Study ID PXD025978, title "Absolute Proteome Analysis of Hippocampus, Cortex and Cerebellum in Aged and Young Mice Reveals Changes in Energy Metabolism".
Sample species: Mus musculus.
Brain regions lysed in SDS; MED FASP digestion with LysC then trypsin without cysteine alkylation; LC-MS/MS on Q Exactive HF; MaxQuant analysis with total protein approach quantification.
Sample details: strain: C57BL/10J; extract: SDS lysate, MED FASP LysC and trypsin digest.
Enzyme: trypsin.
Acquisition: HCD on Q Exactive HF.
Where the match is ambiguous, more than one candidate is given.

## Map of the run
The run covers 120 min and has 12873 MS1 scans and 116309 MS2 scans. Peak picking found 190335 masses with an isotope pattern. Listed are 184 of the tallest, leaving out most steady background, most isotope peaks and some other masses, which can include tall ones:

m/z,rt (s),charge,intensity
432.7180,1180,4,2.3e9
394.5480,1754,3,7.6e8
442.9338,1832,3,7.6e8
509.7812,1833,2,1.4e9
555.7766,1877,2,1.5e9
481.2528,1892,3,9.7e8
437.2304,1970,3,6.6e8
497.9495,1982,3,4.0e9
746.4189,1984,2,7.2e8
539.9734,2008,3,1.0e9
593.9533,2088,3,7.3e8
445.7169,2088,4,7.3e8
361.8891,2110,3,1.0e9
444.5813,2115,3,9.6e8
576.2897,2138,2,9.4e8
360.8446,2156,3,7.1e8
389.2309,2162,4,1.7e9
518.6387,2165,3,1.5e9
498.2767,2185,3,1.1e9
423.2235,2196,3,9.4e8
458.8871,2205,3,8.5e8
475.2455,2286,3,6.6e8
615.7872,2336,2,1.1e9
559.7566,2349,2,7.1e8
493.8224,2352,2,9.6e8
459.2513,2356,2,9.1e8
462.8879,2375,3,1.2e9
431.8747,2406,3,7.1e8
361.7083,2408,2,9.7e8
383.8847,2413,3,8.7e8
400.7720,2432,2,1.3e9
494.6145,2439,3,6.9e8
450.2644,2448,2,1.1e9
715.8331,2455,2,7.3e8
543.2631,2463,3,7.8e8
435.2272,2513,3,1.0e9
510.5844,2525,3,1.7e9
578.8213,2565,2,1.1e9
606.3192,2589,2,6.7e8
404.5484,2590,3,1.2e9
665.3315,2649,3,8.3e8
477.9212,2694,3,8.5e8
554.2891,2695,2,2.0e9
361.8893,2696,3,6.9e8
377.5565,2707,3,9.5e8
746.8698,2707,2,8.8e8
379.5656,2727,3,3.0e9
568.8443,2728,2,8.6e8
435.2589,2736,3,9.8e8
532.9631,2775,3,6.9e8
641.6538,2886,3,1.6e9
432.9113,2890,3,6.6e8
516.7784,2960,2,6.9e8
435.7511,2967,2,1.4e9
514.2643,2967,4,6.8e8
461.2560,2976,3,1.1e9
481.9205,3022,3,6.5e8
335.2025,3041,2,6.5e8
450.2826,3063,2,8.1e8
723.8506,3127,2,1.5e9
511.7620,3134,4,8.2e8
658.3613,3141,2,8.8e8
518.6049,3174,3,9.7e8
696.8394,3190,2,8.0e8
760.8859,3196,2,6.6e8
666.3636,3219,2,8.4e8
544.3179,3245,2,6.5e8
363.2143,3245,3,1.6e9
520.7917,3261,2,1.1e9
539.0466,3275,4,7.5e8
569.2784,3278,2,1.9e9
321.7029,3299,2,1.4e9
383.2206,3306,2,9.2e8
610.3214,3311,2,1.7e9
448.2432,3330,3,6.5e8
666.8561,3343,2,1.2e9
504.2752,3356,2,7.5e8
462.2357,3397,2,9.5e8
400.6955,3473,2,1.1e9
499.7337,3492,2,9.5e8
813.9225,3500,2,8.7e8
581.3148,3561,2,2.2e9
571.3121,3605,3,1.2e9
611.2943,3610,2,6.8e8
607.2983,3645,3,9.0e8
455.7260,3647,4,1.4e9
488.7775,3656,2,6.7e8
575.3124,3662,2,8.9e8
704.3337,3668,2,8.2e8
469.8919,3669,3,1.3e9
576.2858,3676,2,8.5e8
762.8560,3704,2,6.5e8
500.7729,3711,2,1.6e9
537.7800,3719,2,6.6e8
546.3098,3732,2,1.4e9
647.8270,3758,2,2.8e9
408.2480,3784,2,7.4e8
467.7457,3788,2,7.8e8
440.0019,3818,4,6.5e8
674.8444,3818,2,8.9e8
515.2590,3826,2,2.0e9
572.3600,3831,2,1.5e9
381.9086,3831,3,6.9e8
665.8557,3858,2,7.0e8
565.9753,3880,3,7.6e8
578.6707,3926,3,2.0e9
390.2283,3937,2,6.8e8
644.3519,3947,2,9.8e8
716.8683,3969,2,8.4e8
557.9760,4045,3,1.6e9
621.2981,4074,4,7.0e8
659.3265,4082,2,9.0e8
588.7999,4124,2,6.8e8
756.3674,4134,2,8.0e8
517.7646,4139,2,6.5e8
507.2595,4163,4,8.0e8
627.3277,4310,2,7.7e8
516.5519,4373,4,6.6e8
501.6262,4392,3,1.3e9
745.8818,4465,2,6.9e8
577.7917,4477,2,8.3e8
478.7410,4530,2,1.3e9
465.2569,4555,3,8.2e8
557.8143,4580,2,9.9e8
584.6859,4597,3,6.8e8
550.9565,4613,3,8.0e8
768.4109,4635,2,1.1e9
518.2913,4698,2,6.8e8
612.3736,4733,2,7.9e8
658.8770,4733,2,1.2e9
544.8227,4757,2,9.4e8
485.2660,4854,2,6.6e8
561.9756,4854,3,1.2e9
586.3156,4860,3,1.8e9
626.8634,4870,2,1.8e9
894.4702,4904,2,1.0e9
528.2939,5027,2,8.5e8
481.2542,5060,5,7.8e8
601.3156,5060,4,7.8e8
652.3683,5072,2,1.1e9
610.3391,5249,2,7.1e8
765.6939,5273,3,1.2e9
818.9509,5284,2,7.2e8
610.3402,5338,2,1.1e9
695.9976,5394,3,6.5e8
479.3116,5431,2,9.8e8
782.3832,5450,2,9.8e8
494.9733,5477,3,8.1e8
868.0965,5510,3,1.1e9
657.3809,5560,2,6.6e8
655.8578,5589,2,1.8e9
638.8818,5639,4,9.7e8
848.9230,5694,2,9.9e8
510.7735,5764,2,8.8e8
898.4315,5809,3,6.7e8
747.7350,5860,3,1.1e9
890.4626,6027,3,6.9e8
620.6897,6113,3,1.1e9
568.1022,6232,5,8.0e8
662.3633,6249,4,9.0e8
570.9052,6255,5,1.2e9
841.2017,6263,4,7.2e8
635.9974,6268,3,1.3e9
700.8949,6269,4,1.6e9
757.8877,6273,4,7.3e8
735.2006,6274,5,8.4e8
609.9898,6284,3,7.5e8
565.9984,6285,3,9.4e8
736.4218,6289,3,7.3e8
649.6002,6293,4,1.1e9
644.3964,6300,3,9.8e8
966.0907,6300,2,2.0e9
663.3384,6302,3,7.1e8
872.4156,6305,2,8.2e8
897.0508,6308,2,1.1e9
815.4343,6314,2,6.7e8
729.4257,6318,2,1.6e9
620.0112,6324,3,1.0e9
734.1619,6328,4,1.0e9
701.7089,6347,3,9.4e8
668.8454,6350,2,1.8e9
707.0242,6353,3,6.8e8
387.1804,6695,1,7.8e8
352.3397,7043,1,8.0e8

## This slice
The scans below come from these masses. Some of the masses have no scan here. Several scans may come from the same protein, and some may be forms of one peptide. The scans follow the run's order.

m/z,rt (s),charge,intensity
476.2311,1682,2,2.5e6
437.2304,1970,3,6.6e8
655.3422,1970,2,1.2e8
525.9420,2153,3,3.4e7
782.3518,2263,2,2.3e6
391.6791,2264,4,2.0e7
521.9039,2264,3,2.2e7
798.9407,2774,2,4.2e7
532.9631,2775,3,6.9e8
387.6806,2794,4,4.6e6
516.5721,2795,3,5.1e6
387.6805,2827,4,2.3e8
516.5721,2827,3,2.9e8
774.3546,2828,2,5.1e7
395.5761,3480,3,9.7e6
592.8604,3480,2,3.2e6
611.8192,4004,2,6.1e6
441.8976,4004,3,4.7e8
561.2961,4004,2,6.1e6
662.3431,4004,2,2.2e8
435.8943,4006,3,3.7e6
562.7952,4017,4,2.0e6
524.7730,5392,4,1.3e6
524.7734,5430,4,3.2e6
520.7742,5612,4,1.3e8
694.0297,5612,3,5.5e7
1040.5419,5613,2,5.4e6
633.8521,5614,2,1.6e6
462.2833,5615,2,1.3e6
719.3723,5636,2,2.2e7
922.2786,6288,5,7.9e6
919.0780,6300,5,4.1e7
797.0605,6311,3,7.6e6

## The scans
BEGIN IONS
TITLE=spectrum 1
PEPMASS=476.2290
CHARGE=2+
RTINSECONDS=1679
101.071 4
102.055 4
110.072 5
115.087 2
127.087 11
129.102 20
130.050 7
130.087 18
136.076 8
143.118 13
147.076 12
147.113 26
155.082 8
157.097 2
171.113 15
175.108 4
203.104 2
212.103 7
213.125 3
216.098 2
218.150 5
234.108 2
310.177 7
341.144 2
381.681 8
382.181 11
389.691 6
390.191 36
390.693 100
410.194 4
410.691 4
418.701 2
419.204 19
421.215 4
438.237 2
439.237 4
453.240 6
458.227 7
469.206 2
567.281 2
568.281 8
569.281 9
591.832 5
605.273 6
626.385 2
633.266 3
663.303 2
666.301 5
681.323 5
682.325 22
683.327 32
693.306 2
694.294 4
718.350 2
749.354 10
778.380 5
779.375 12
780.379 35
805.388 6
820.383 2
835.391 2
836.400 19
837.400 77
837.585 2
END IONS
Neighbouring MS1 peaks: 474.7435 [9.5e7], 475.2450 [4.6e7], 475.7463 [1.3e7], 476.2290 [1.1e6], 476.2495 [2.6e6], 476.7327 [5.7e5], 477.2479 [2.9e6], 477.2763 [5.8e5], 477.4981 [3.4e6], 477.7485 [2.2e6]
Peak labels: y1+ +Q at 147.076, y2+ +S at 234.108, y6+ at 749.354, b2+ +TT at 203.104, b5+ +MRD at 605.273, b6+ +L at 718.350, b7+ +S at 805.388, y1-NH3+ at 130.050, y2-H2O+ at 216.098, a2+ at 175.108, immonium Q at 101.071
Rank 1: TTMRDLSQ (confidence 0.30)

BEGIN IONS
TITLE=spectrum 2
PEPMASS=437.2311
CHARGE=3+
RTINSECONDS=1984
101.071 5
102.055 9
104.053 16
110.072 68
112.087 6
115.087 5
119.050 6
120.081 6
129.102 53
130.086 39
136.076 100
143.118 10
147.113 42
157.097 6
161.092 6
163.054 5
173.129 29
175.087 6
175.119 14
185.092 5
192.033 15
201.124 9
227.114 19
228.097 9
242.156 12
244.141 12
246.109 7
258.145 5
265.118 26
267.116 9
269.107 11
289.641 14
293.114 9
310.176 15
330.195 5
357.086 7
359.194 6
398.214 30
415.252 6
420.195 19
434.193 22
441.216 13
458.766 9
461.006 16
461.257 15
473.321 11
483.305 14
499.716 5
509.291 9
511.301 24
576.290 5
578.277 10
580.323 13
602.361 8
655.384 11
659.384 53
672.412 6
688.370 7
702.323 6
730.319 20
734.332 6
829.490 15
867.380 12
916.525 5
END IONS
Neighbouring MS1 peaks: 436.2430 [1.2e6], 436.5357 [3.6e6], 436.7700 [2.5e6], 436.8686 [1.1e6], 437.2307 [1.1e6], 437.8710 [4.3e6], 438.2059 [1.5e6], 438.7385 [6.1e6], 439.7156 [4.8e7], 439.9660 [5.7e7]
Peak labels: y1+ +K at 147.113, y4+ +ARV at 473.321, y5+ +E at 602.361, y6+ +G at 659.384, y6++ at 330.195, y8+ +GI at 829.490, y8++ at 415.252, y9+ +S at 916.525, y9++ at 458.766, y10++ +T at 509.291, b2+ +YE at 293.114, y1-H2O+ at 129.102, y1-NH3+ at 130.086, a2+ at 265.118, internal TSG-H2O at 228.097, internal TSG at 246.109, internal SGI at 258.145, internal TSGI at 359.194, immonium E at 102.055, immonium R-NH3 at 112.087, immonium Y at 136.076
Rank 1: YETSGIGEARVK (confidence 0.99)

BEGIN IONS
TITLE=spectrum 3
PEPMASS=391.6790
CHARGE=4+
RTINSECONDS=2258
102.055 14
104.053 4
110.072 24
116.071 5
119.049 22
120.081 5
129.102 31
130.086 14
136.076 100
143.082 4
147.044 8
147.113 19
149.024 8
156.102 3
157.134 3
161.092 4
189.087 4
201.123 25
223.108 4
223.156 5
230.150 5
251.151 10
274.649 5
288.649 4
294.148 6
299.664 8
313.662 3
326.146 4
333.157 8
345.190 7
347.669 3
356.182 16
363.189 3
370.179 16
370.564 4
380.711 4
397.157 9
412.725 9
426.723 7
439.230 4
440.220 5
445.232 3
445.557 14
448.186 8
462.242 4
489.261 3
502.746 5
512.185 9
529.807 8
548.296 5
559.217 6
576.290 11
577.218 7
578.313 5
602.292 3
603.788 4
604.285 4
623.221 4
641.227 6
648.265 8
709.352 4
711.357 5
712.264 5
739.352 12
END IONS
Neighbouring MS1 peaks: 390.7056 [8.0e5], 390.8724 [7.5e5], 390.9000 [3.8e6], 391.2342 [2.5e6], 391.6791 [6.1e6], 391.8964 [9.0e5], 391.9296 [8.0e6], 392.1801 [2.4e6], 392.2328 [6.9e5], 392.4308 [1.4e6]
Peak labels: y1+ +K at 147.113, y2+ +M[+15.9949] at 294.148, y3+ +C at 397.157, y4+ +D at 512.185, y5+ +E at 641.227, y6+ +A at 712.264, b5+ at 602.292, b6+ +H at 739.352, b6++ at 370.179, b7++ +L at 426.723, b8++ +A at 462.242, y1-H2O+ at 129.102, y1-NH3+ at 130.086, y2-CH4SO+ at 230.150, y3-CH4SO+ at 333.157, y4-CH4SO+ at 448.186, y5-H2O+ at 623.221, y6-CH4SO+ at 648.265, a2+ at 223.108, a6+ at 711.357, internal ST-CO at 161.092, internal ST at 189.087, internal HL-CO at 223.156, internal HL at 251.151, internal STH at 326.146, internal STHL at 439.230, immonium E at 102.055, immonium M at 104.053, immonium H at 110.072, immonium Y at 136.076
Rank 1: YSTHLHLAEDCM[+15.9949]K (confidence 0.99)

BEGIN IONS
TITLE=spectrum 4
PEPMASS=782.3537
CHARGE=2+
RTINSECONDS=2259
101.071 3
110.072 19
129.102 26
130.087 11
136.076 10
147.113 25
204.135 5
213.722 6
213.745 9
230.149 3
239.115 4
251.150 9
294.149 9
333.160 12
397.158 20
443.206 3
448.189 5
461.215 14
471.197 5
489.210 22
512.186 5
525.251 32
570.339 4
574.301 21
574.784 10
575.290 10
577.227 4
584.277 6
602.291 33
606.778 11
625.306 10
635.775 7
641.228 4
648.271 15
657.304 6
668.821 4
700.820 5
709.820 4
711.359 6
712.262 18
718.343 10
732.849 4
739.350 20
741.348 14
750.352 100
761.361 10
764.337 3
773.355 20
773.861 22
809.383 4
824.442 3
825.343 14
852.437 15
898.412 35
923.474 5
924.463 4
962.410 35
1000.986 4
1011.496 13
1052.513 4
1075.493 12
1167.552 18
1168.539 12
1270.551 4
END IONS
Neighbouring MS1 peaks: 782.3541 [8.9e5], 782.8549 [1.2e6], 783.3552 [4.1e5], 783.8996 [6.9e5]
The same neutral mass as scan 3, in a different charge state and at about the same time. The peaks in common include that scan's b5+, b6+, y1+, y2+, y3+, y4+, y5+ and y6+.
Peak labels: y1+ +K at 147.113, y2+ +M[+15.9949] at 294.149, y3+ +C at 397.158, y4+ +D at 512.186, y5+ +E at 641.228, y6+ +A at 712.262, y7+ +L at 825.343, y8+ +H at 962.410, y9+ +L at 1075.493, y10++ +H at 606.778, y11++ +T at 657.304, y12++ +S at 700.820, b4+ at 489.210, b5+ +L at 602.291, b6+ +H at 739.350, b7+ +L at 852.437, b8+ +A at 923.474, b9+ +E at 1052.513, b10+ +D at 1167.552, b10++ at 584.277, b11+ +C at 1270.551, b11++ at 635.775, y1-H2O+ at 129.102, y1-NH3+ at 130.087, y2-CH4SO+ at 230.149, y3-CH4SO+ at 333.160, y4-CH4SO+ at 448.189, y5-CH4SO+ at 577.227, y6-CH4SO+ at 648.271, y8-CH4SO+ at 898.412, y9-CH4SO+ at 1011.496, y10-CH4SO++ at 574.784, y11-CH4SO++ at 625.306, y12-CH4SO++ at 668.821, b4-H2O+ at 471.197, a4+ at 461.215, a5+ at 574.301, a6+ at 711.359, a7+ at 824.442, precursor-CH4SO++ at 750.352, precursor-H2O++ at 773.355, internal TH at 239.115, internal HL at 251.150, immonium H at 110.072, immonium Y at 136.076, y10-CH4SO++ 13C at 575.290, precursor-H2O++ 13C at 773.861
Rank 1: YSTHLHLAEDCM[+15.9949]K (confidence 0.99)

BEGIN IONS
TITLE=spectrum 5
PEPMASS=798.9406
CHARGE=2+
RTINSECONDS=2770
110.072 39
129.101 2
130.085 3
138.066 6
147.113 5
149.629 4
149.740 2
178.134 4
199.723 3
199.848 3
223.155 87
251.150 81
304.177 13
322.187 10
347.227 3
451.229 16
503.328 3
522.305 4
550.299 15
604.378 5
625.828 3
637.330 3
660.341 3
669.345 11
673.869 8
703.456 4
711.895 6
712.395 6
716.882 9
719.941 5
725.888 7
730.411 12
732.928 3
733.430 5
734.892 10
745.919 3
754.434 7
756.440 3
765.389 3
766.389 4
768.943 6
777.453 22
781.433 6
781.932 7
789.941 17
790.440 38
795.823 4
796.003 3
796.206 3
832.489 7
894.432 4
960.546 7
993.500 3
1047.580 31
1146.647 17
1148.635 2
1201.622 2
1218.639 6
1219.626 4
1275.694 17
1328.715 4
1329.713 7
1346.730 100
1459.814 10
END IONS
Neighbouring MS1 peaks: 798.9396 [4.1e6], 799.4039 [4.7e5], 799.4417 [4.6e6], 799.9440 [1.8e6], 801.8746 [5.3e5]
Peak labels: y1+ +K at 147.113, y3+ +SL at 347.227, y4+ +R at 503.328, y5+ +T at 604.378, y7+ +EV at 832.489, y8+ +Q at 960.546, y9+ +S at 1047.580, y10+ +V at 1146.647, y11+ +E at 1275.694, y12+ +A at 1346.730, y12++ at 673.869, y13+ +I at 1459.814, y13++ at 730.411, b2+ +HI at 251.150, b3+ +A at 322.187, b4+ +E at 451.229, b5+ +V at 550.299, b6+ +S at 637.330, b7+ +Q at 765.389, b8+ +E at 894.432, b9+ +V at 993.500, b11++ +TR at 625.828, b12++ +S at 669.345, b13++ +L at 725.888, y1-H2O+ at 129.101, y1-NH3+ at 130.085, y12-H2O+ at 1328.715, y12-NH3+ at 1329.713, b3-H2O+ at 304.177, b12-H2O++ at 660.341, b13-H2O++ at 716.882, a2+ at 223.155, a5+ at 522.305, precursor-H2O++ at 789.941, immonium H at 110.072
Rank 1: HIAEVSQEVTRSLK (confidence 0.99)

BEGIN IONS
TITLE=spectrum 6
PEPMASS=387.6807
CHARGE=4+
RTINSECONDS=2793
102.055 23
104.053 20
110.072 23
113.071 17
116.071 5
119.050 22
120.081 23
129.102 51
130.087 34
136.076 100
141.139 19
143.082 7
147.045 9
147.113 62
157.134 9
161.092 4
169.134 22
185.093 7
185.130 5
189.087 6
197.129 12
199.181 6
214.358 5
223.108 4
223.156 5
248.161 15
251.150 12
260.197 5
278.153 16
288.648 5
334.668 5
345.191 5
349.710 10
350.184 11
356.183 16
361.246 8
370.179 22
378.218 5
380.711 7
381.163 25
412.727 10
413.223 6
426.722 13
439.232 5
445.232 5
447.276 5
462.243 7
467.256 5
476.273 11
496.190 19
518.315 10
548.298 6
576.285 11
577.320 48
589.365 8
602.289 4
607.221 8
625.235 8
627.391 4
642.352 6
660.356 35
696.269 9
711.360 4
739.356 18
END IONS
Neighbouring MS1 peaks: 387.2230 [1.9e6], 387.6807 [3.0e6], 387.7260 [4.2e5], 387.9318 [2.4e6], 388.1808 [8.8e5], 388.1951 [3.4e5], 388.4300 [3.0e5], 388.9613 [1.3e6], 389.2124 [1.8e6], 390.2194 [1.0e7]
Relative to scan 3, this peptide measures about 15.99 Da lighter. Recurring here: scan 3's b5+, b6+, b6++, b7++, b8++ and y1+. Moved by the same mass: scan 3's y2+ to 278.153, y3+ to 381.163, y4+ to 496.190, y5+ to 625.235, y6+ to 696.269.
Peak labels: y1+ +K at 147.113, y2+ +M at 278.153, y3+ +C at 381.163, y4+ +D at 496.190, y5+ +E at 625.235, y6+ +A at 696.269, b5+ at 602.289, b6+ +H at 739.356, b6++ at 370.179, b7++ +L at 426.722, b8++ +A at 462.243, y1-H2O+ at 129.102, y1-NH3+ at 130.087, y5-H2O+ at 607.221, a2+ at 223.108, a6+ at 711.360, internal LA-CO at 157.134, internal ST-CO at 161.092, internal LA at 185.130, internal ST at 189.087, internal HL-CO at 223.156, internal HL at 251.150, internal STHL at 439.232, immonium E at 102.055, immonium M at 104.053, immonium H at 110.072, immonium Y at 136.076
Rank 1: YSTHLHLAEDCMK (confidence 0.99)

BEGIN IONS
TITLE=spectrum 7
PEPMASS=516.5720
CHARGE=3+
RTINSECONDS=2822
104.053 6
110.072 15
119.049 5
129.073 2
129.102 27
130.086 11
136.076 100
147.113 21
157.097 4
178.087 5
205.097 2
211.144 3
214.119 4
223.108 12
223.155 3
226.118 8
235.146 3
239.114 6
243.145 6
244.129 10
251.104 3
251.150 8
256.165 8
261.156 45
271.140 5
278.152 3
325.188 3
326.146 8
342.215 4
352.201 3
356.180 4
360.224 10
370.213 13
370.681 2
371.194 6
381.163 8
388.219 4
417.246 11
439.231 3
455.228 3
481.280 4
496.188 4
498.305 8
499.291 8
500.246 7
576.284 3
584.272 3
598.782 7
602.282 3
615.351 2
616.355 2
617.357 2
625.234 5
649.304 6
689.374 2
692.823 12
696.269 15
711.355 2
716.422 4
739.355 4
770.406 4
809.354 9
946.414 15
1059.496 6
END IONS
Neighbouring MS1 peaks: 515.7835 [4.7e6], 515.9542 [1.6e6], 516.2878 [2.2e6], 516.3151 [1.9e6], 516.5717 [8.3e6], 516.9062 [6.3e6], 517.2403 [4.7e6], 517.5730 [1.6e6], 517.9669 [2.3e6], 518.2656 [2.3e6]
Same neutral mass as scan 6, at another charge and at about the same time. The peaks in common include scan 6's b6+, y1+, y2+, y3+, y4+, y5+ and y6+.
Peak labels: y1+ +K at 147.113, y2+ +M at 278.152, y3+ +C at 381.163, y4+ +D at 496.188, y5+ +E at 625.234, y6+ +A at 696.269, y7+ +L at 809.354, y8+ +H at 946.414, y9+ +L at 1059.496, y10++ +H at 598.782, y11++ +T at 649.304, y12++ +S at 692.823, b2+ +YS at 251.104, b6+ at 739.355, b10++ at 584.272, y1-H2O+ at 129.102, y1-NH3+ at 130.086, a2+ at 223.108, a6+ at 711.355, internal HL-CO at 223.155, internal TH at 239.114, internal HL at 251.150, internal STH at 326.146, internal THL at 352.201, internal STHL at 439.231, immonium M at 104.053, immonium H at 110.072, immonium Y at 136.076
Rank 1: YSTHLHLAEDCMK (confidence 0.99)

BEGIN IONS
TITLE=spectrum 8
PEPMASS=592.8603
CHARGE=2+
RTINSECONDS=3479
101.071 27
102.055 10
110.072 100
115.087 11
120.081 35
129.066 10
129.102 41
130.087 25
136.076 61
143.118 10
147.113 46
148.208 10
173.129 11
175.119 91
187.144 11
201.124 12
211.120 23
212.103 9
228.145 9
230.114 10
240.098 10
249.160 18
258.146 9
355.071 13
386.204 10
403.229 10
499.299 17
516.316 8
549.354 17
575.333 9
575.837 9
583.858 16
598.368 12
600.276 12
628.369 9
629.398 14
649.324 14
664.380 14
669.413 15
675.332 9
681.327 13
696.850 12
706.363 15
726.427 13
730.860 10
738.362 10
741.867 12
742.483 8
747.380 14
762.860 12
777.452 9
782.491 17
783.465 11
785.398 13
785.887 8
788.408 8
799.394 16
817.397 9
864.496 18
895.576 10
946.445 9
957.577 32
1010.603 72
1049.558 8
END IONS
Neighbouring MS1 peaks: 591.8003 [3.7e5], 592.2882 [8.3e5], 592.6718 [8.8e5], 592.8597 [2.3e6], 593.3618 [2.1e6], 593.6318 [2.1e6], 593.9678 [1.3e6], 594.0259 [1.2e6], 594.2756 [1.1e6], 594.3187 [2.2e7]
Peak labels: y1+ +R at 175.119, y3+ +LD at 403.229, y4+ +I at 516.316, y5+ +L at 629.398, y6+ +L at 742.483, y8+ +SQ at 957.577, b2+ +AR at 228.145, b6+ at 669.413, b7+ +I at 782.491, b8+ +L at 895.576, b9+ +D at 1010.603, y3-NH3+ at 386.204, b2-NH3+ at 211.120, precursor-H2O++ at 583.858, immonium Q at 101.071
Rank 1: ARSQLLILDR (confidence 0.99)

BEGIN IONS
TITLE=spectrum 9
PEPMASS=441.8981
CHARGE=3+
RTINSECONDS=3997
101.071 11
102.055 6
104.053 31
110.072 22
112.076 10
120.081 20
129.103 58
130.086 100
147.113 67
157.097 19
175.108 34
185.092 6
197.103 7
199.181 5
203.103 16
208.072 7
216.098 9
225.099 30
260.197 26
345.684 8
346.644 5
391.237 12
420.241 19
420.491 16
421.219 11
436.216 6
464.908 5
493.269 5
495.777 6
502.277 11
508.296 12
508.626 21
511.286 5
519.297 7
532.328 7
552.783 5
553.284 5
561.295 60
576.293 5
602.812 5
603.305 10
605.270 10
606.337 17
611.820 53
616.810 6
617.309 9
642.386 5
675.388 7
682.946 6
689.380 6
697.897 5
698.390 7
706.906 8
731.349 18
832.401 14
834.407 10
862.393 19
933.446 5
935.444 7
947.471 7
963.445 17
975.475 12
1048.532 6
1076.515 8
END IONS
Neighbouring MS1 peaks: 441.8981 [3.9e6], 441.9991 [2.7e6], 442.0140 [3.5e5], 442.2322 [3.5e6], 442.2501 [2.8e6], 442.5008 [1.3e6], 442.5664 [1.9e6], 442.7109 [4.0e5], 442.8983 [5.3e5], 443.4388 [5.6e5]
Peak labels: y1+ +K at 147.113, y2+ +L at 260.197, y3+ +M at 391.237, y4+ +Q at 519.297, y8++ at 495.777, y9++ +M at 561.295, y10++ +T at 611.820, b2+ +TT at 203.103, b5+ +MRD at 605.270, b8+ +LSQ at 933.446, y1-H2O+ at 129.103, y1-NH3+ at 130.086, y9-NH3++ at 552.783, y10-H2O++ at 602.812, y10-NH3++ at 603.305, b2-H2O+ at 185.092, a2+ at 175.108, internal SQ at 216.098, immonium Q at 101.071, immonium M at 104.053, y9-NH3++ 13C at 553.284
Rank 1: TTMRDLSQMLK (confidence 0.99)

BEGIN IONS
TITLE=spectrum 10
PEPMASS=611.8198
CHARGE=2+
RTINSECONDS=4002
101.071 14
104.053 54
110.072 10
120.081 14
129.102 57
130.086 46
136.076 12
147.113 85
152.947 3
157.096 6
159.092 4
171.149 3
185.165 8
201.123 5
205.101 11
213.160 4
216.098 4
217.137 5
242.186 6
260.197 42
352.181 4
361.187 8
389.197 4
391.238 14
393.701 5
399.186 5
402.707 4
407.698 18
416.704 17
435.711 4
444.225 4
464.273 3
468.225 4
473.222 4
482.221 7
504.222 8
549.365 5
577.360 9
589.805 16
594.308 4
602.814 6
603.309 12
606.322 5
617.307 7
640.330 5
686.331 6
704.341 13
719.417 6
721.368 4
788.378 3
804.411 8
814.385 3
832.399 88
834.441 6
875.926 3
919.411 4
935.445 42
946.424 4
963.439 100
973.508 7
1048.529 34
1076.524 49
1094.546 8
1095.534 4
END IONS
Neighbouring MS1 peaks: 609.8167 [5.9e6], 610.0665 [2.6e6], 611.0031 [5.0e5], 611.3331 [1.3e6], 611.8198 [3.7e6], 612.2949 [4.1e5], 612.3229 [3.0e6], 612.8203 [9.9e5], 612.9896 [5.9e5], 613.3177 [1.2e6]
Compared with scan 9, the neutral mass is about 101.05 Da lighter. The two peak together, so the shorter may have broken off the longer in the ion source. Shared peaks include that scan's y1+, y2+ and y3+. Moved by the same mass: scan 9's b5+ to 504.222 (b4+ here), b8+ to 832.399 (b7+ here).
Peak labels: y1+ +K at 147.113, y2+ +L at 260.197, y3+ +M at 391.238, y6+ +LSQ at 719.417, y7+ +D at 834.441, b3+ +TMR at 389.197, b4+ +D at 504.222, b5+ +L at 617.307, b6+ +S at 704.341, b7+ +Q at 832.399, b7++ at 416.704, b8+ +M at 963.439, b8++ at 482.221, b9+ +L at 1076.524, y1-H2O+ at 129.102, y1-NH3+ at 130.086, y2-H2O+ at 242.186, y8-NH3+ at 973.508, b6-H2O+ at 686.331, b7-H2O+ at 814.385, b7-H2O++ at 407.698, b8-H2O++ at 473.222, a2+ at 205.101, a8+ at 935.445, a9+ at 1048.529, precursor-H2O++ at 602.814, precursor-NH3++ at 603.309, internal LS at 201.123, internal SQ at 216.098, immonium Q at 101.071, immonium M at 104.053
Rank 1: TMRDLSQMLK (confidence 0.99)

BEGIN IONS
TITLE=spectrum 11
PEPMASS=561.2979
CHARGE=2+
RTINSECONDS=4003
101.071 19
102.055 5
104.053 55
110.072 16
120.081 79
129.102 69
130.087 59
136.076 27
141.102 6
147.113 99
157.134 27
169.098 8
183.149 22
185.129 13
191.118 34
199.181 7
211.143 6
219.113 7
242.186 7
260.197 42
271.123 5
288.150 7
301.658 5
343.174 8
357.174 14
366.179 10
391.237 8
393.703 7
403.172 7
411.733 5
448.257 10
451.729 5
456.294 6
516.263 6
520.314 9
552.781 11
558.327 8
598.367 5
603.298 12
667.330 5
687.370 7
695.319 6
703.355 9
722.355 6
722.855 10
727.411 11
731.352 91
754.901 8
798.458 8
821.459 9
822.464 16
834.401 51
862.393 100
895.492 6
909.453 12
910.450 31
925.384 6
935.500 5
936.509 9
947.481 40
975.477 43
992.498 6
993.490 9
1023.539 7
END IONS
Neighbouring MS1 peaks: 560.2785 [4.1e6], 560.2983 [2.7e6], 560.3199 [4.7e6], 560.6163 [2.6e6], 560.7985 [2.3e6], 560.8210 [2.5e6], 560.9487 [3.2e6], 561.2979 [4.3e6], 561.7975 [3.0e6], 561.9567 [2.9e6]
Compared with scan 10, this peptide measures about 101.04 Da lighter. The two peak together, so the shorter may have broken off the longer in the ion source. Recurring here: scan 10's y1+, y2+ and y3+. Moved by the same mass: that scan's b3+ to 288.150 (b2+ here), b4+ to 403.172 (b3+ here), b5+ to 516.263 (b4+ here), b6+ to 603.298 (b5+ here), b7+ to 731.352 (b6+ here).
Peak labels: y1+ +K at 147.113, y2+ +L at 260.197, y3+ +M at 391.237, b2+ +MR at 288.150, b3+ +D at 403.172, b4+ +L at 516.263, b5+ +S at 603.298, b6+ +Q at 731.352, b6++ at 366.179, b7+ +M at 862.393, b8+ +L at 975.477, y1-H2O+ at 129.102, y1-NH3+ at 130.087, y2-H2O+ at 242.186, b2-NH3+ at 271.123, b6-H2O++ at 357.174, a6+ at 703.355, a7+ at 834.401, a8+ at 947.481, precursor-NH3++ at 552.781, immonium Q at 101.071, immonium M at 104.053
Rank 1: MRDLSQMLK (confidence 0.99)

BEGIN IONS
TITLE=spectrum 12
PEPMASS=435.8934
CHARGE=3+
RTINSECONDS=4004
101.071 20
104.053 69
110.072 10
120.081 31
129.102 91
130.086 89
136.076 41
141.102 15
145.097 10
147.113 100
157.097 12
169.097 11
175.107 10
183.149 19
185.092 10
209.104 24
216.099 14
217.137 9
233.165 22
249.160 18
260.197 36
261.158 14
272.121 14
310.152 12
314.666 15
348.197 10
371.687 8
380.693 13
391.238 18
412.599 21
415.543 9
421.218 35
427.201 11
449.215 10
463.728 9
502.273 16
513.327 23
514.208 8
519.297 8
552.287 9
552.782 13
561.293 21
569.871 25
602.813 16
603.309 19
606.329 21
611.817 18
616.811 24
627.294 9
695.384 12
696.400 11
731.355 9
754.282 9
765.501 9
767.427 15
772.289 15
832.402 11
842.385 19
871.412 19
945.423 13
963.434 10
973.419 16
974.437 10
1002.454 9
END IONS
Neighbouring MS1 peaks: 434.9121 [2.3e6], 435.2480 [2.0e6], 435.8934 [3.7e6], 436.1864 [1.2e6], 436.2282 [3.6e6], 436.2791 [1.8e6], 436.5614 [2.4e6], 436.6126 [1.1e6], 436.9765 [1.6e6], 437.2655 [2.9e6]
Peak labels: y1+ +K at 147.113, y2+ +L at 260.197, y3+ +M at 391.238, y4+ +Q at 519.297, y5+ +S at 606.329, y9++ at 561.293, y10++ +T[-18.0106] at 602.813, b2+ +TT[-18.0106] at 185.092, y1-H2O+ at 129.102, y1-NH3+ at 130.086, y4-NH3+ at 502.273, y9-H2O++ at 552.287, y9-NH3++ at 552.782, b8-H2O++ at 449.215, a2+ at 157.097, immonium Q at 101.071, immonium M at 104.053, y10++ 13C at 603.309
Rank 1: TT[-18.0106]MRDLSQMLK (confidence 0.40) / T[-18.0106]TMRDLSQMLK (confidence 0.35) / TTMRD[-18.0106]LSQMLK (confidence 0.15)

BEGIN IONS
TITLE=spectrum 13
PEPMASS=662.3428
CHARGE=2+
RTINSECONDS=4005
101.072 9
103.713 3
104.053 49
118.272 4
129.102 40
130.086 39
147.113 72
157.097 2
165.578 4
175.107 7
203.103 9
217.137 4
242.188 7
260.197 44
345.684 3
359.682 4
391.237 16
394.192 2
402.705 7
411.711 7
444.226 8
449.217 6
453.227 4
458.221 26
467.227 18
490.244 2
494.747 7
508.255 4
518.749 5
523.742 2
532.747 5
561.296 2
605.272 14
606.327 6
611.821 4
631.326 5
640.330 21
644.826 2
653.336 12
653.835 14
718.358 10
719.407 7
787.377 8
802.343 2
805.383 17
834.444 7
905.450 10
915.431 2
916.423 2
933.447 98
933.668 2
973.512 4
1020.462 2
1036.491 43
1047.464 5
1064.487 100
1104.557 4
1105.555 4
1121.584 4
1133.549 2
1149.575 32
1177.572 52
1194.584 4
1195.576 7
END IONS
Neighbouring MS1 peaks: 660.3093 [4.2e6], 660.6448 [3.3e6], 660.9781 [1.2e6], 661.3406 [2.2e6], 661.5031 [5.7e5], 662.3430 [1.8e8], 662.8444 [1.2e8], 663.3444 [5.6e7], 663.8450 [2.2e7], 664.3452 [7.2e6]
Same neutral mass as scan 9, in a different charge state and at about the same time. The peaks in common include that scan's b2+, b5+, b8+, y1+, y2+, y3+, y9++ and y10++.
Peak labels: y1+ +K at 147.113, y2+ +L at 260.197, y3+ +M at 391.237, y5+ +SQ at 606.327, y6+ +L at 719.407, y7+ +D at 834.444, y9+ +MR at 1121.584, y9++ at 561.296, y10++ +T at 611.821, b2+ +TT at 203.103, b4+ +MR at 490.244, b5+ +D at 605.272, b6+ +L at 718.358, b6++ at 359.682, b7+ +S at 805.383, b8+ +Q at 933.447, b8++ at 467.227, b9+ +M at 1064.487, b9++ at 532.747, b10+ +L at 1177.572, y1-H2O+ at 129.102, y1-NH3+ at 130.086, y2-H2O+ at 242.188, y8-NH3+ at 973.512, y9-NH3+ at 1104.557, b7-H2O+ at 787.377, b7-H2O++ at 394.192, b8-H2O+ at 915.431, b8-NH3+ at 916.423, b8-H2O++ at 458.221, b9-NH3+ at 1047.464, b9-H2O++ at 523.742, a2+ at 175.107, a8+ at 905.450, a9+ at 1036.491, a10+ at 1149.575, precursor-H2O++ at 653.336, precursor-NH3++ at 653.835, immonium Q at 101.072, immonium M at 104.053, y9-NH3+ 13C at 1105.555
Rank 1: TTMRDLSQMLK (confidence 0.99)

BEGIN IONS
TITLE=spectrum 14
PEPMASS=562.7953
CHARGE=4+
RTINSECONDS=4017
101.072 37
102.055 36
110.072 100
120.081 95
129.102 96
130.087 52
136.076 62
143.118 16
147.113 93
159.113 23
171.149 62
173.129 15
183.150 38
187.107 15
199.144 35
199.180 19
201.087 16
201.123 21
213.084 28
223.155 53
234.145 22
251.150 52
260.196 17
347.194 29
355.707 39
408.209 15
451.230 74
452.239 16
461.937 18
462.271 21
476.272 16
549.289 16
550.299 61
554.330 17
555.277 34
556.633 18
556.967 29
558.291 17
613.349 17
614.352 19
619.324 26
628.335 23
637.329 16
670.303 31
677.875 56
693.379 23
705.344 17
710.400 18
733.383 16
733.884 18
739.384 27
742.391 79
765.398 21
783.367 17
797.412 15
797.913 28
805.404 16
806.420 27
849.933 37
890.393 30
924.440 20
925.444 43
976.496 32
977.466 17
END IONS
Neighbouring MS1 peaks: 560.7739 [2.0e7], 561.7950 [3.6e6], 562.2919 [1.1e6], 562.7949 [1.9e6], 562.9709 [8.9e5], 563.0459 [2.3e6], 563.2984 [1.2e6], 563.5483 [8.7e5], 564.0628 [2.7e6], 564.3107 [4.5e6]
Compared with scan 5, this peptide measures about 651.29 Da heavier. Recurring here: scan 5's b2+, b4+, b5+, b6+ and y1+.
Peak labels: y1+ +K at 147.113, y2+ +S at 234.145, y4+ +SS at 408.209, y5+ +F at 555.277, y6+ +D at 670.303, y11++ at 628.335, y12++ +V at 677.875, y13++ +E at 742.391, y14++ +Q at 806.420, y15++ +S at 849.933, b2+ +HI at 251.150, b4+ +AE at 451.230, b5+ +V at 550.299, b6+ +S at 637.329, y1-H2O+ at 129.102, y1-NH3+ at 130.087, y13-H2O++ at 733.383, y13-NH3++ at 733.884, y14-H2O++ at 797.412, y14-NH3++ at 797.913, b6-H2O+ at 619.324, a2+ at 223.155, precursor-H2O++++ at 558.291, internal VS-CO at 159.113, internal VT-CO at 173.129, internal VS at 187.107, internal AE at 201.087, internal VT at 201.123, immonium Q at 101.072, immonium E at 102.055, immonium H at 110.072, immonium F at 120.081
Rank 1: HIAEVSQEVTRSLKDFSSSK (confidence 0.99)

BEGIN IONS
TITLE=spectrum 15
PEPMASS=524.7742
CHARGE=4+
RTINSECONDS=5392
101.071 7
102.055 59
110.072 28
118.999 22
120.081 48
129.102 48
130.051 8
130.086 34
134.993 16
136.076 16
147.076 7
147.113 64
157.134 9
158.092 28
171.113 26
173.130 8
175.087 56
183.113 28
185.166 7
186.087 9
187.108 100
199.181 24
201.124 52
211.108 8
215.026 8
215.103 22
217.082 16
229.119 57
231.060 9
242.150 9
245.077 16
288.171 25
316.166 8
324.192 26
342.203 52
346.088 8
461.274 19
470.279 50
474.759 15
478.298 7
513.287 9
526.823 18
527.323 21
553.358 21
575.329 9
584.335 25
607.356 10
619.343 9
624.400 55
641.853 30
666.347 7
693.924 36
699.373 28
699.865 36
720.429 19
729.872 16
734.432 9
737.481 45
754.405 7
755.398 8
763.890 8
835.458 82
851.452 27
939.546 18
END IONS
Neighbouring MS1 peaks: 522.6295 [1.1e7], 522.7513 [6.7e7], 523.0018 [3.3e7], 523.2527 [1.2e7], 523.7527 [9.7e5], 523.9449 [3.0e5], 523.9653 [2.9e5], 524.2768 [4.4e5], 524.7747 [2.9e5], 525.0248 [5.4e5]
Peak labels: y1+ +K at 147.113, y4+ +LRH at 553.358, y5+ +A at 624.400, y6+ +I at 737.481, y7+ +W[+15.9949] at 939.546, y7++ at 470.279, y8++ +L at 526.823, y9++ +D at 584.335, y10++ +D at 641.853, y11++ +D at 699.373, y12++ +E at 763.890, b2+ +EV at 229.119, b3+ +L at 342.203, y1-H2O+ at 129.102, y1-NH3+ at 130.086, y9-H2O++ at 575.329, b2-H2O+ at 211.108, b3-H2O+ at 324.192, a1+ at 102.055, a2+ at 201.124, internal DE-CO at 217.082, internal DD at 231.060, internal DE at 245.077, internal LW[+15.9949]-CO at 288.171, internal LW[+15.9949] at 316.166, internal DDD at 346.088, immonium H at 110.072, y8++ 13C at 527.323
Rank 1: EVLLDEDDDLW[+15.9949]IALRHK (confidence 0.90)

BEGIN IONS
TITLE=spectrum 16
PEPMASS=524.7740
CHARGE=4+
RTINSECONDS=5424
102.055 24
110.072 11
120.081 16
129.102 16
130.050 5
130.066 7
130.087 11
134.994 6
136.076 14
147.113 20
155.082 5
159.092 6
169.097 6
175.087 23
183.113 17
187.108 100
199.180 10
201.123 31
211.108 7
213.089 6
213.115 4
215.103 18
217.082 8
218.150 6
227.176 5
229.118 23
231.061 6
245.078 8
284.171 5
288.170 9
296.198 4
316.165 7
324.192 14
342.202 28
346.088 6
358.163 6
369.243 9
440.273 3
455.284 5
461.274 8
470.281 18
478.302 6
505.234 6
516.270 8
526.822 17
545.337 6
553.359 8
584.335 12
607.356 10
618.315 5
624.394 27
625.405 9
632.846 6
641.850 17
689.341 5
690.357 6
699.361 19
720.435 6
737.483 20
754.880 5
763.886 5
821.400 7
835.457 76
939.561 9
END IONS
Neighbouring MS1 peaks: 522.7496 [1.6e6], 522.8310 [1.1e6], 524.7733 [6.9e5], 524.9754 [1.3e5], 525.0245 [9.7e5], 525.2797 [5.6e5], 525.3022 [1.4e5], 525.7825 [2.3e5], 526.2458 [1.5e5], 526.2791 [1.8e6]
The same precursor as scan 15. The peaks in common include that scan's y5+, y6+, y7+, y7++, y8++, y9++, y10++ and y12++.
Peak labels: y1+ +K at 147.113, y2+ +H at 284.171, y3+ +R at 440.273, y4+ +L at 553.359, y5+ +A at 624.394, y6+ +I at 737.483, y6++ at 369.243, y7+ +W[+15.9949] at 939.561, y7++ at 470.281, y8++ +L at 526.822, y9++ +D at 584.335, y10++ +D at 641.850, y12++ +ED at 763.886, y13++ +D at 821.400, b2+ +EV at 229.118, b3+ +L at 342.202, b4+ +L at 455.284, b6+ +DE at 699.361, y1-H2O+ at 129.102, y1-NH3+ at 130.087, y10-H2O++ at 632.846, y11-H2O++ at 690.357, y12-H2O++ at 754.880, b2-H2O+ at 211.108, b3-H2O+ at 324.192, a1+ at 102.055, a2+ at 201.123, internal LL-CO at 199.180, internal DE-CO at 217.082, internal LL at 227.176, internal DD at 231.061, internal DE at 245.078, internal LW[+15.9949]-CO at 288.170, internal LW[+15.9949] at 316.165, internal DDD at 346.088, internal LDE at 358.163, immonium H at 110.072, immonium W at 159.092
Rank 1: EVLLDEDDDLW[+15.9949]IALRHK (confidence 0.90)

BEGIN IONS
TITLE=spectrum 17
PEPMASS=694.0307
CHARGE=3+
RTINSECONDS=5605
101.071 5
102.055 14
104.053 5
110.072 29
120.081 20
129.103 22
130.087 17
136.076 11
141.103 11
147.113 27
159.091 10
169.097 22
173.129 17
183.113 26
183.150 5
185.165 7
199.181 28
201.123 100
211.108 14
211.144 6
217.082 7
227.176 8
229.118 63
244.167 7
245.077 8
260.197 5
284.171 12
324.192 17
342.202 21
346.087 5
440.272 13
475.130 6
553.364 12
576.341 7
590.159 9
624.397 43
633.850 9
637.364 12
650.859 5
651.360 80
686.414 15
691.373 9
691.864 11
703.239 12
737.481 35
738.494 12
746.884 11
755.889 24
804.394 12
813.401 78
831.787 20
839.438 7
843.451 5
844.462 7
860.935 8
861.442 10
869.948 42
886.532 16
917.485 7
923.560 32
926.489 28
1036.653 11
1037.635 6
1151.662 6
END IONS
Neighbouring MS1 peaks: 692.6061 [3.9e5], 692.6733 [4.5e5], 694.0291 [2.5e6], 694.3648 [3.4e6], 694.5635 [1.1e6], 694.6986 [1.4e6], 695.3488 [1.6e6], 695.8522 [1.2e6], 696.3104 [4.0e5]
Compared with scan 16, the neutral mass is about 16.00 Da lighter. The peaks in common include that scan's b2+, b3+, y1+, y2+, y3+, y4+, y5+ and y6+. Shifted by that mass, divided by the ion's charge: scan 16's y7+ to 923.560, y9++ to 576.341, y10++ to 633.850, y12++ to 755.889, y13++ to 813.401.
Peak labels: y1+ +K at 147.113, y2+ +H at 284.171, y3+ +R at 440.272, y4+ +L at 553.364, y5+ +A at 624.397, y6+ +I at 737.481, y7+ +W at 923.560, y8+ +L at 1036.653, y9+ +D at 1151.662, y9++ at 576.341, y10++ +D at 633.850, y11++ +D at 691.373, y12++ +E at 755.889, y13++ +D at 813.401, y14++ +L at 869.948, y15++ +L at 926.489, b2+ +EV at 229.118, b3+ +L at 342.202, y1-H2O+ at 129.103, y1-NH3+ at 130.087, y12-H2O++ at 746.884, y13-H2O++ at 804.394, y14-H2O++ at 860.935, y14-NH3++ at 861.442, y15-H2O++ at 917.485, b2-H2O+ at 211.108, b3-H2O+ at 324.192, a1+ at 102.055, a2+ at 201.123, internal LL-CO at 199.181, internal DE-CO at 217.082, internal LL at 227.176, internal DE at 245.077, internal DDD at 346.087, internal DEDD at 475.130, immonium H at 110.072, immonium W at 159.091
Rank 1: EVLLDEDDDLWIALRHK (confidence 0.99)

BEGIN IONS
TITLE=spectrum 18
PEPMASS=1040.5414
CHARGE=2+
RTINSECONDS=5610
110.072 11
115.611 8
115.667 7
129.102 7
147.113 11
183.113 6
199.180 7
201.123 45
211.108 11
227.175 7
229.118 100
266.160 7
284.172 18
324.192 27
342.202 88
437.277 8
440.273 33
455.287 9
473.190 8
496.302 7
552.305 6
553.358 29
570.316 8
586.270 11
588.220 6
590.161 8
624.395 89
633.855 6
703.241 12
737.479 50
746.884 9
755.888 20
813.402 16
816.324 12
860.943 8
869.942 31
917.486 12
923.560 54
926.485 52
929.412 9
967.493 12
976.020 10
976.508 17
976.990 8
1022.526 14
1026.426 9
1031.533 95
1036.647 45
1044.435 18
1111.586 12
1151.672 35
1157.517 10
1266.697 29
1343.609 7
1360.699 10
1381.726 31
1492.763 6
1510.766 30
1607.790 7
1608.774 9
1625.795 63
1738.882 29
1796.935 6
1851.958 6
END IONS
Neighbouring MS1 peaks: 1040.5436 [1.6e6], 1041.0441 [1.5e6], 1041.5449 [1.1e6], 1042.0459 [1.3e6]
Same neutral mass as scan 17, in a different charge state and at about the same time. Recurring here: that scan's y7+, y8+, y9+, y10++, y12++, y13++, y14++ and y15++.
Peak labels: y1+ +K at 147.113, y2+ +H at 284.172, y3+ +R at 440.273, y4+ +L at 553.358, y5+ +A at 624.395, y6+ +I at 737.479, y7+ +W at 923.560, y8+ +L at 1036.647, y9+ +D at 1151.672, y10+ +D at 1266.697, y10++ at 633.855, y11+ +D at 1381.726, y12+ +E at 1510.766, y12++ at 755.888, y13+ +D at 1625.795, y13++ at 813.402, y14+ +L at 1738.882, y14++ at 869.942, y15+ +L at 1851.958, y15++ at 926.485, y16++ +V at 976.020, b2+ +EV at 229.118, b3+ +L at 342.202, b4+ +L at 455.287, b5+ +D at 570.316, b8+ +EDD at 929.412, b9+ +D at 1044.435, b10+ +L at 1157.517, b11+ +W at 1343.609, b16++ at 967.493, y1-H2O+ at 129.102, y2-H2O+ at 266.160, y12-H2O+ at 1492.763, y12-H2O++ at 746.884, y13-H2O+ at 1607.790, y13-NH3+ at 1608.774, y14-H2O++ at 860.943, y15-H2O++ at 917.486, b2-H2O+ at 211.108, b3-H2O+ at 324.192, b4-H2O+ at 437.277, b5-H2O+ at 552.305, b9-H2O+ at 1026.426, a2+ at 201.123, precursor-H2O++ at 1031.533, internal LL-CO at 199.180, internal LL at 227.175, internal LDED at 473.190, immonium H at 110.072
Rank 1: EVLLDEDDDLWIALRHK (confidence 0.99)

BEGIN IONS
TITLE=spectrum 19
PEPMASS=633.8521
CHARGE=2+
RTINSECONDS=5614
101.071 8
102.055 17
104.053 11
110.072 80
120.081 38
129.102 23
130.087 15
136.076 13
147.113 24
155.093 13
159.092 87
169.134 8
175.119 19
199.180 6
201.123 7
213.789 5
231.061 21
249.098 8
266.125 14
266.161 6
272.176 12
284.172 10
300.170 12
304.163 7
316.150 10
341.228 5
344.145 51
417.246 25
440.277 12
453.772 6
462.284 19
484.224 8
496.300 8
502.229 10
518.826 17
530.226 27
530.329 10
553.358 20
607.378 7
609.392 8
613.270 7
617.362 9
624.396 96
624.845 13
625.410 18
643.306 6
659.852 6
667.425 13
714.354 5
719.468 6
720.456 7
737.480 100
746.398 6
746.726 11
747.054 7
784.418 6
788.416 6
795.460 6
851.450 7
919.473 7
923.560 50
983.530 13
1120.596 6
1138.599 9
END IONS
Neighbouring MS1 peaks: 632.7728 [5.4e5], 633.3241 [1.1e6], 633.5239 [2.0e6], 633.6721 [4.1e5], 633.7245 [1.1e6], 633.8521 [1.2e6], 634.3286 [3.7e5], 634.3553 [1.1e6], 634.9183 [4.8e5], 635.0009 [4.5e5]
Relative to scan 18, this peptide measures about 813.38 Da lighter. The two peak together, so the shorter may have broken off the longer in the ion source. Recurring here: that scan's y1+, y2+, y3+, y4+, y5+, y6+ and y7+. Moved by the same mass: that scan's b9+ to 231.061 (b2+ here), b10+ to 344.145 (b3+ here), b11+ to 530.226 (b4+ here).
Peak labels: y1+ +K at 147.113, y2+ +H at 284.172, y3+ +R at 440.277, y4+ +L at 553.358, y5+ +A at 624.396, y6+ +I at 737.480, y7+ +W at 923.560, y7++ at 462.284, y8++ +L at 518.826, b2+ +DD at 231.061, b3+ +L at 344.145, b4+ +W at 530.226, b5+ +I at 643.306, b6+ +A at 714.354, b8+ +LR at 983.530, b9+ +H at 1120.596, y1-H2O+ at 129.102, y1-NH3+ at 130.087, y2-H2O+ at 266.161, y5-NH3+ at 607.378, y6-NH3+ at 720.456, y7-NH3++ at 453.772, a3+ at 316.150, a4+ at 502.229, precursor-H2O++ at 624.845, internal LW-CO at 272.176, internal LW at 300.170, internal ALR at 341.228, immonium H at 110.072, immonium W at 159.092
Rank 1: DDLWIALRHK (confidence 0.99)

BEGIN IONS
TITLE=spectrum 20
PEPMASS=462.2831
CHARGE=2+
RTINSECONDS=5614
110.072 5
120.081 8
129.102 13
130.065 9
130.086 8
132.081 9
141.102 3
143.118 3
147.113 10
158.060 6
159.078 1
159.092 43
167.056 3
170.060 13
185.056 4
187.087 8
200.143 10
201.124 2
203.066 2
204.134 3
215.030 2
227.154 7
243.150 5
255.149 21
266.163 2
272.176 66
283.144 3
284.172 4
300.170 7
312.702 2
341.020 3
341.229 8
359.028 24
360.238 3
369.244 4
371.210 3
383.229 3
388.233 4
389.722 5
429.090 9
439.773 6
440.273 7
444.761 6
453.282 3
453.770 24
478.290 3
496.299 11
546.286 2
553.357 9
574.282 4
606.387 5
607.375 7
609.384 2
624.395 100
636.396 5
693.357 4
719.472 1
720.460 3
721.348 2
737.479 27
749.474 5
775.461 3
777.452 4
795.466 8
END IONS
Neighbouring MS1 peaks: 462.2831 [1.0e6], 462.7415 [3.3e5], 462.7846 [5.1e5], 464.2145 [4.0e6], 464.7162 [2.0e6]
Compared with scan 19, this peptide measures about 343.14 Da lighter. The two peak together, so the shorter may have broken off the longer in the ion source. Recurring here: that scan's y1+, y2+, y3+, y4+, y5+ and y6+. Shifted by that mass: that scan's b5+ to 300.170 (b2+ here), b6+ to 371.210 (b3+ here), b9+ to 777.452 (b6+ here).
Peak labels: y1+ +K at 147.113, y2+ +H at 284.172, y3+ +R at 440.273, y4+ +L at 553.357, y5+ +A at 624.395, y5++ at 312.702, y6+ +I at 737.479, y6++ at 369.244, b2+ +WI at 300.170, b3+ +A at 371.210, b6+ +LRH at 777.452, y1-H2O+ at 129.102, y1-NH3+ at 130.086, y2-H2O+ at 266.163, a2+ at 272.176, precursor-H2O++ at 453.282, precursor-NH3++ at 453.770, internal ALR at 341.229, internal ALRH at 478.290, immonium H at 110.072, immonium W at 159.092
Rank 1: WIALRHK (confidence 0.99)

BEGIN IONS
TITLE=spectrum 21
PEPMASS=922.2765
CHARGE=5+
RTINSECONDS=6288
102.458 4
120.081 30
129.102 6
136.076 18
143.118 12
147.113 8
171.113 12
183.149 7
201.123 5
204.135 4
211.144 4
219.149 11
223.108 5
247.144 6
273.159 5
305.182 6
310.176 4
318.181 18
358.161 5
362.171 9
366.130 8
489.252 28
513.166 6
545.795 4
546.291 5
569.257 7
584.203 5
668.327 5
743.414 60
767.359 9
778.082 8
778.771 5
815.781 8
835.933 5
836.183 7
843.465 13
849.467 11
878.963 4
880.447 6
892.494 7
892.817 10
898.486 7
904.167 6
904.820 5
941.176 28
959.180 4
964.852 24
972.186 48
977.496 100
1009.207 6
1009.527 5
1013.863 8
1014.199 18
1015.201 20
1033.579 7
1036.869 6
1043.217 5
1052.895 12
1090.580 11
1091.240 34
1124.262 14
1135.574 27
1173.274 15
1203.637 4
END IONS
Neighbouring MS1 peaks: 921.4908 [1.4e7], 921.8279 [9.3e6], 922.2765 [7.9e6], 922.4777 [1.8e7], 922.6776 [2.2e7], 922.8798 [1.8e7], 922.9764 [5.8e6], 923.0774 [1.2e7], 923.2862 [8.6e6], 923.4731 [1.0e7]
Peak labels: y1+ +K at 147.113, y2+ +Y at 310.176, y6+ at 767.359, y7+ +I at 880.447, y8+ +P at 977.496, y8++ at 489.252, y9+ +L at 1090.580, y9++ at 545.795, b13++ at 743.414, b19++ at 1033.579, b21+++ +HE at 778.082, b22+++ +L at 815.781, b23+++ +T at 849.467, b24+++ +F at 898.486, b25+++ +Q at 941.176, b26+++ +A at 964.852, b27+++ +M[+15.9949] at 1013.863, b30+++ +SYD at 1135.574, b31+++ +L at 1173.274, y1-H2O+ at 129.102, internal LP-CO at 183.149, internal LP at 211.144, internal SYD at 366.130, internal M[+15.9949]SYD at 513.166, internal PIEND at 569.257, internal PIENDV at 668.327, immonium F at 120.081, immonium Y at 136.076, b27+++ 13C at 1014.199
Rank 1: ARSQLLILDRGFDPSSPVLHELTFQAM[+15.9949]SYDLLPIENDVYK (confidence 0.90)

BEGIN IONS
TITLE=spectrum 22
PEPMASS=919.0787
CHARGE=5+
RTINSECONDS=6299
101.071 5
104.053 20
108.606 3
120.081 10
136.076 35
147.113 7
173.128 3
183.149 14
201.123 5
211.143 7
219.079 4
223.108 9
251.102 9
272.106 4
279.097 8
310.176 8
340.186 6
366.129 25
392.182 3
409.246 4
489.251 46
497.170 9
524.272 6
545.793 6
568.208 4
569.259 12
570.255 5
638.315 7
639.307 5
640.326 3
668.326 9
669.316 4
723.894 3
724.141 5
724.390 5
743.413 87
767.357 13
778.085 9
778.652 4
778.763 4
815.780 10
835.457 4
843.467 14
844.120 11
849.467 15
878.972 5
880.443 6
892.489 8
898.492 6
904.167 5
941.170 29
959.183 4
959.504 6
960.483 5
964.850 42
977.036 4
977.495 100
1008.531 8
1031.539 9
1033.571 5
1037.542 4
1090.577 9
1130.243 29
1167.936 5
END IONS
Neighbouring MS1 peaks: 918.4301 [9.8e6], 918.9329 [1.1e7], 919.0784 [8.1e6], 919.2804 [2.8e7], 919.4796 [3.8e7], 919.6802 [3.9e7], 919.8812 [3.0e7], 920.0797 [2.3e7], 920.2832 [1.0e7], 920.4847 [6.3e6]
Compared with scan 21, this peptide measures about 15.99 Da lighter. Shared peaks include scan 21's y1+, y2+, y6+, y7+, y8+, y8++, y9+ and y9++. Shifted by that mass, divided by the ion's charge: that scan's b27+++ to 1008.531, b30+++ to 1130.243, b31+++ to 1167.936.
Peak labels: y1+ +K at 147.113, y2+ +Y at 310.176, y3+ +V at 409.246, y4+ +D at 524.272, y5+ +N at 638.315, y6+ +E at 767.357, y7+ +I at 880.443, y8+ +P at 977.495, y8++ at 489.251, y9+ +L at 1090.577, y9++ at 545.793, b13++ at 743.413, b15++ +PS at 835.457, b16++ +S at 878.972, b18++ +PV at 977.036, b19++ +L at 1033.571, b21+++ +HE at 778.085, b22+++ +L at 815.780, b23+++ +T at 849.467, b24+++ +F at 898.492, b25+++ +Q at 941.170, b26+++ +A at 964.850, b27+++ +M at 1008.531, b28+++ +S at 1037.542, b30+++ +YD at 1130.243, b31+++ +L at 1167.936, internal LP-CO at 183.149, internal LP at 211.143, internal MS at 219.079, internal SY-CO at 223.108, internal SY at 251.102, internal YD at 279.097, internal PIE at 340.186, internal SYD at 366.129, internal YDL at 392.182, internal MSYD at 497.170, internal PIEND at 569.259, internal PIENDV at 668.326, immonium Q at 101.071, immonium M at 104.053, immonium F at 120.081, immonium Y at 136.076
Rank 1: ARSQLLILDRGFDPSSPVLHELTFQAMSYDLLPIENDVYK (confidence 0.99)

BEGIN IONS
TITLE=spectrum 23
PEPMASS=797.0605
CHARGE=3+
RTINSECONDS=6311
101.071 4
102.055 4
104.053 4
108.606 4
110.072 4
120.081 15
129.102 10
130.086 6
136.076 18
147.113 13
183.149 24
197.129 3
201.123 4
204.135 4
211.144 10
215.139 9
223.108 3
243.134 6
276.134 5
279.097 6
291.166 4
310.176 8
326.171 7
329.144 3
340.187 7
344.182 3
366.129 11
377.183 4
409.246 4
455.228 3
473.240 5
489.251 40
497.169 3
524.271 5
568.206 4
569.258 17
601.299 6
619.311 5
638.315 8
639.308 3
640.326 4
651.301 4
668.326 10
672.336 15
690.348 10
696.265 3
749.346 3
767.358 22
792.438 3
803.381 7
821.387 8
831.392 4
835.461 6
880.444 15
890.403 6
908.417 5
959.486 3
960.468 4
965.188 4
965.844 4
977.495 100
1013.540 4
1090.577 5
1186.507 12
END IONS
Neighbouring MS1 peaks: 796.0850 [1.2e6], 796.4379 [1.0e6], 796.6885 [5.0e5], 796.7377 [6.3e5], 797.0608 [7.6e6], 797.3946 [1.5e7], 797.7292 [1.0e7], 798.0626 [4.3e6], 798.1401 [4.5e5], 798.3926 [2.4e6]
Compared with scan 22, this peptide measures about 2202.20 Da lighter. Shared peaks include that scan's y3+, y4+, y5+, y6+, y7+, y8+, y8++ and y9+.
Peak labels: y1+ +K at 147.113, y2+ +Y at 310.176, y3+ +V at 409.246, y4+ +D at 524.271, y5+ +N at 638.315, y6+ +E at 767.358, y7+ +I at 880.444, y8+ +P at 977.495, y8++ at 489.251, y9+ +L at 1090.577, b2+ +EL at 243.134, b3+ +T at 344.182, b5+ +FQ at 619.311, b6+ +A at 690.348, b7+ +M at 821.387, b8+ +S at 908.417, b10+ +YD at 1186.507, y1-H2O+ at 129.102, y1-NH3+ at 130.086, y6-H2O+ at 749.346, y8-H2O+ at 959.486, y8-NH3+ at 960.468, b3-H2O+ at 326.171, b4-H2O+ at 473.240, b5-H2O+ at 601.299, b6-H2O+ at 672.336, b7-H2O+ at 803.381, b8-H2O+ at 890.403, a1+ at 102.055, a2+ at 215.139, internal LP-CO at 183.149, internal LP at 211.144, internal FQ at 276.134, internal YD at 279.097, internal NDV at 329.144, internal PIE at 340.187, internal SYD at 366.129, internal TFQ at 377.183, internal MSYD at 497.169, internal PIEND at 569.258, internal PIENDV at 668.326, immonium Q at 101.071, immonium M at 104.053, immonium F at 120.081, immonium Y at 136.076
Rank 1: ELTFQAMSYDLLPIENDVYK (confidence 0.99)

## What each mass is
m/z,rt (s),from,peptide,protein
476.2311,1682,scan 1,TTMRDLSQ (only a guess),"Stxbp1, if the peptide is right"
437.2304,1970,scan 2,YETSGIGEARVK,Stxbp1
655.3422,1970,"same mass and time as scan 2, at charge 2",YETSGIGEARVK,Stxbp1
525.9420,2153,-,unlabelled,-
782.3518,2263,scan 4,YSTHLHLAEDCM[+15.9949]K,Stxbp1
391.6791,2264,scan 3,YSTHLHLAEDCM[+15.9949]K,Stxbp1
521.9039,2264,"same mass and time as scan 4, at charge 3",YSTHLHLAEDCM[+15.9949]K,Stxbp1
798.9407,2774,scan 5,HIAEVSQEVTRSLK,Stxbp1
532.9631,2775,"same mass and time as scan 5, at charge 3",HIAEVSQEVTRSLK,Stxbp1
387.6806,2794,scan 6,YSTHLHLAEDCMK,Stxbp1
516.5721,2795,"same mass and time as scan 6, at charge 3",YSTHLHLAEDCMK,Stxbp1
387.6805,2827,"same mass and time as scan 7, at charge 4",YSTHLHLAEDCMK,Stxbp1
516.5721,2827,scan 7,YSTHLHLAEDCMK,Stxbp1
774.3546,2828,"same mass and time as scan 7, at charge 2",YSTHLHLAEDCMK,Stxbp1
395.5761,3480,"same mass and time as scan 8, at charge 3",ARSQLLILDR,Stxbp1
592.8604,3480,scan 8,ARSQLLILDR,Stxbp1
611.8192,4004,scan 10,TMRDLSQMLK,Stxbp1
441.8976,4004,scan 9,TTMRDLSQMLK,Stxbp1
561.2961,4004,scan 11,MRDLSQMLK,Stxbp1
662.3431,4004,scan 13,TTMRDLSQMLK,Stxbp1
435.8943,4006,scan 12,TT[-18.0106]MRDLSQMLK (site uncertain),Stxbp1
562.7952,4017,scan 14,HIAEVSQEVTRSLKDFSSSK,Stxbp1
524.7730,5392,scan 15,EVLLDEDDDLW[+15.9949]IALRHK,Stxbp1
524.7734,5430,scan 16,EVLLDEDDDLW[+15.9949]IALRHK,Stxbp1
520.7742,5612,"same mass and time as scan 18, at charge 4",EVLLDEDDDLWIALRHK,Stxbp1
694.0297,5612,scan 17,EVLLDEDDDLWIALRHK,Stxbp1
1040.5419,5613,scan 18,EVLLDEDDDLWIALRHK,Stxbp1
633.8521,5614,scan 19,DDLWIALRHK,Stxbp1
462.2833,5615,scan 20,WIALRHK,Stxbp1
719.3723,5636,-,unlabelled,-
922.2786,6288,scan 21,ARSQLLILDRGFDPSSPVLHELTFQAM[+15.9949]SYDLLPIENDVYK,Stxbp1
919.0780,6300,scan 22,ARSQLLILDRGFDPSSPVLHELTFQAMSYDLLPIENDVYK,Stxbp1
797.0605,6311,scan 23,ELTFQAMSYDLLPIENDVYK,Stxbp1

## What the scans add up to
- Scans 2, 3, 4, 5, 6, 7, 8, 9, 10, 11, 12, 13, 14, 15, 16, 17, 18, 19, 20, 21, 22 and 23: 13 peptides of Syntaxin-binding protein 1 (Stxbp1, O08599). These scans cover residues 226-314, 322-332 and 344-356 of its 594 residues. Scan 1 may belong here too.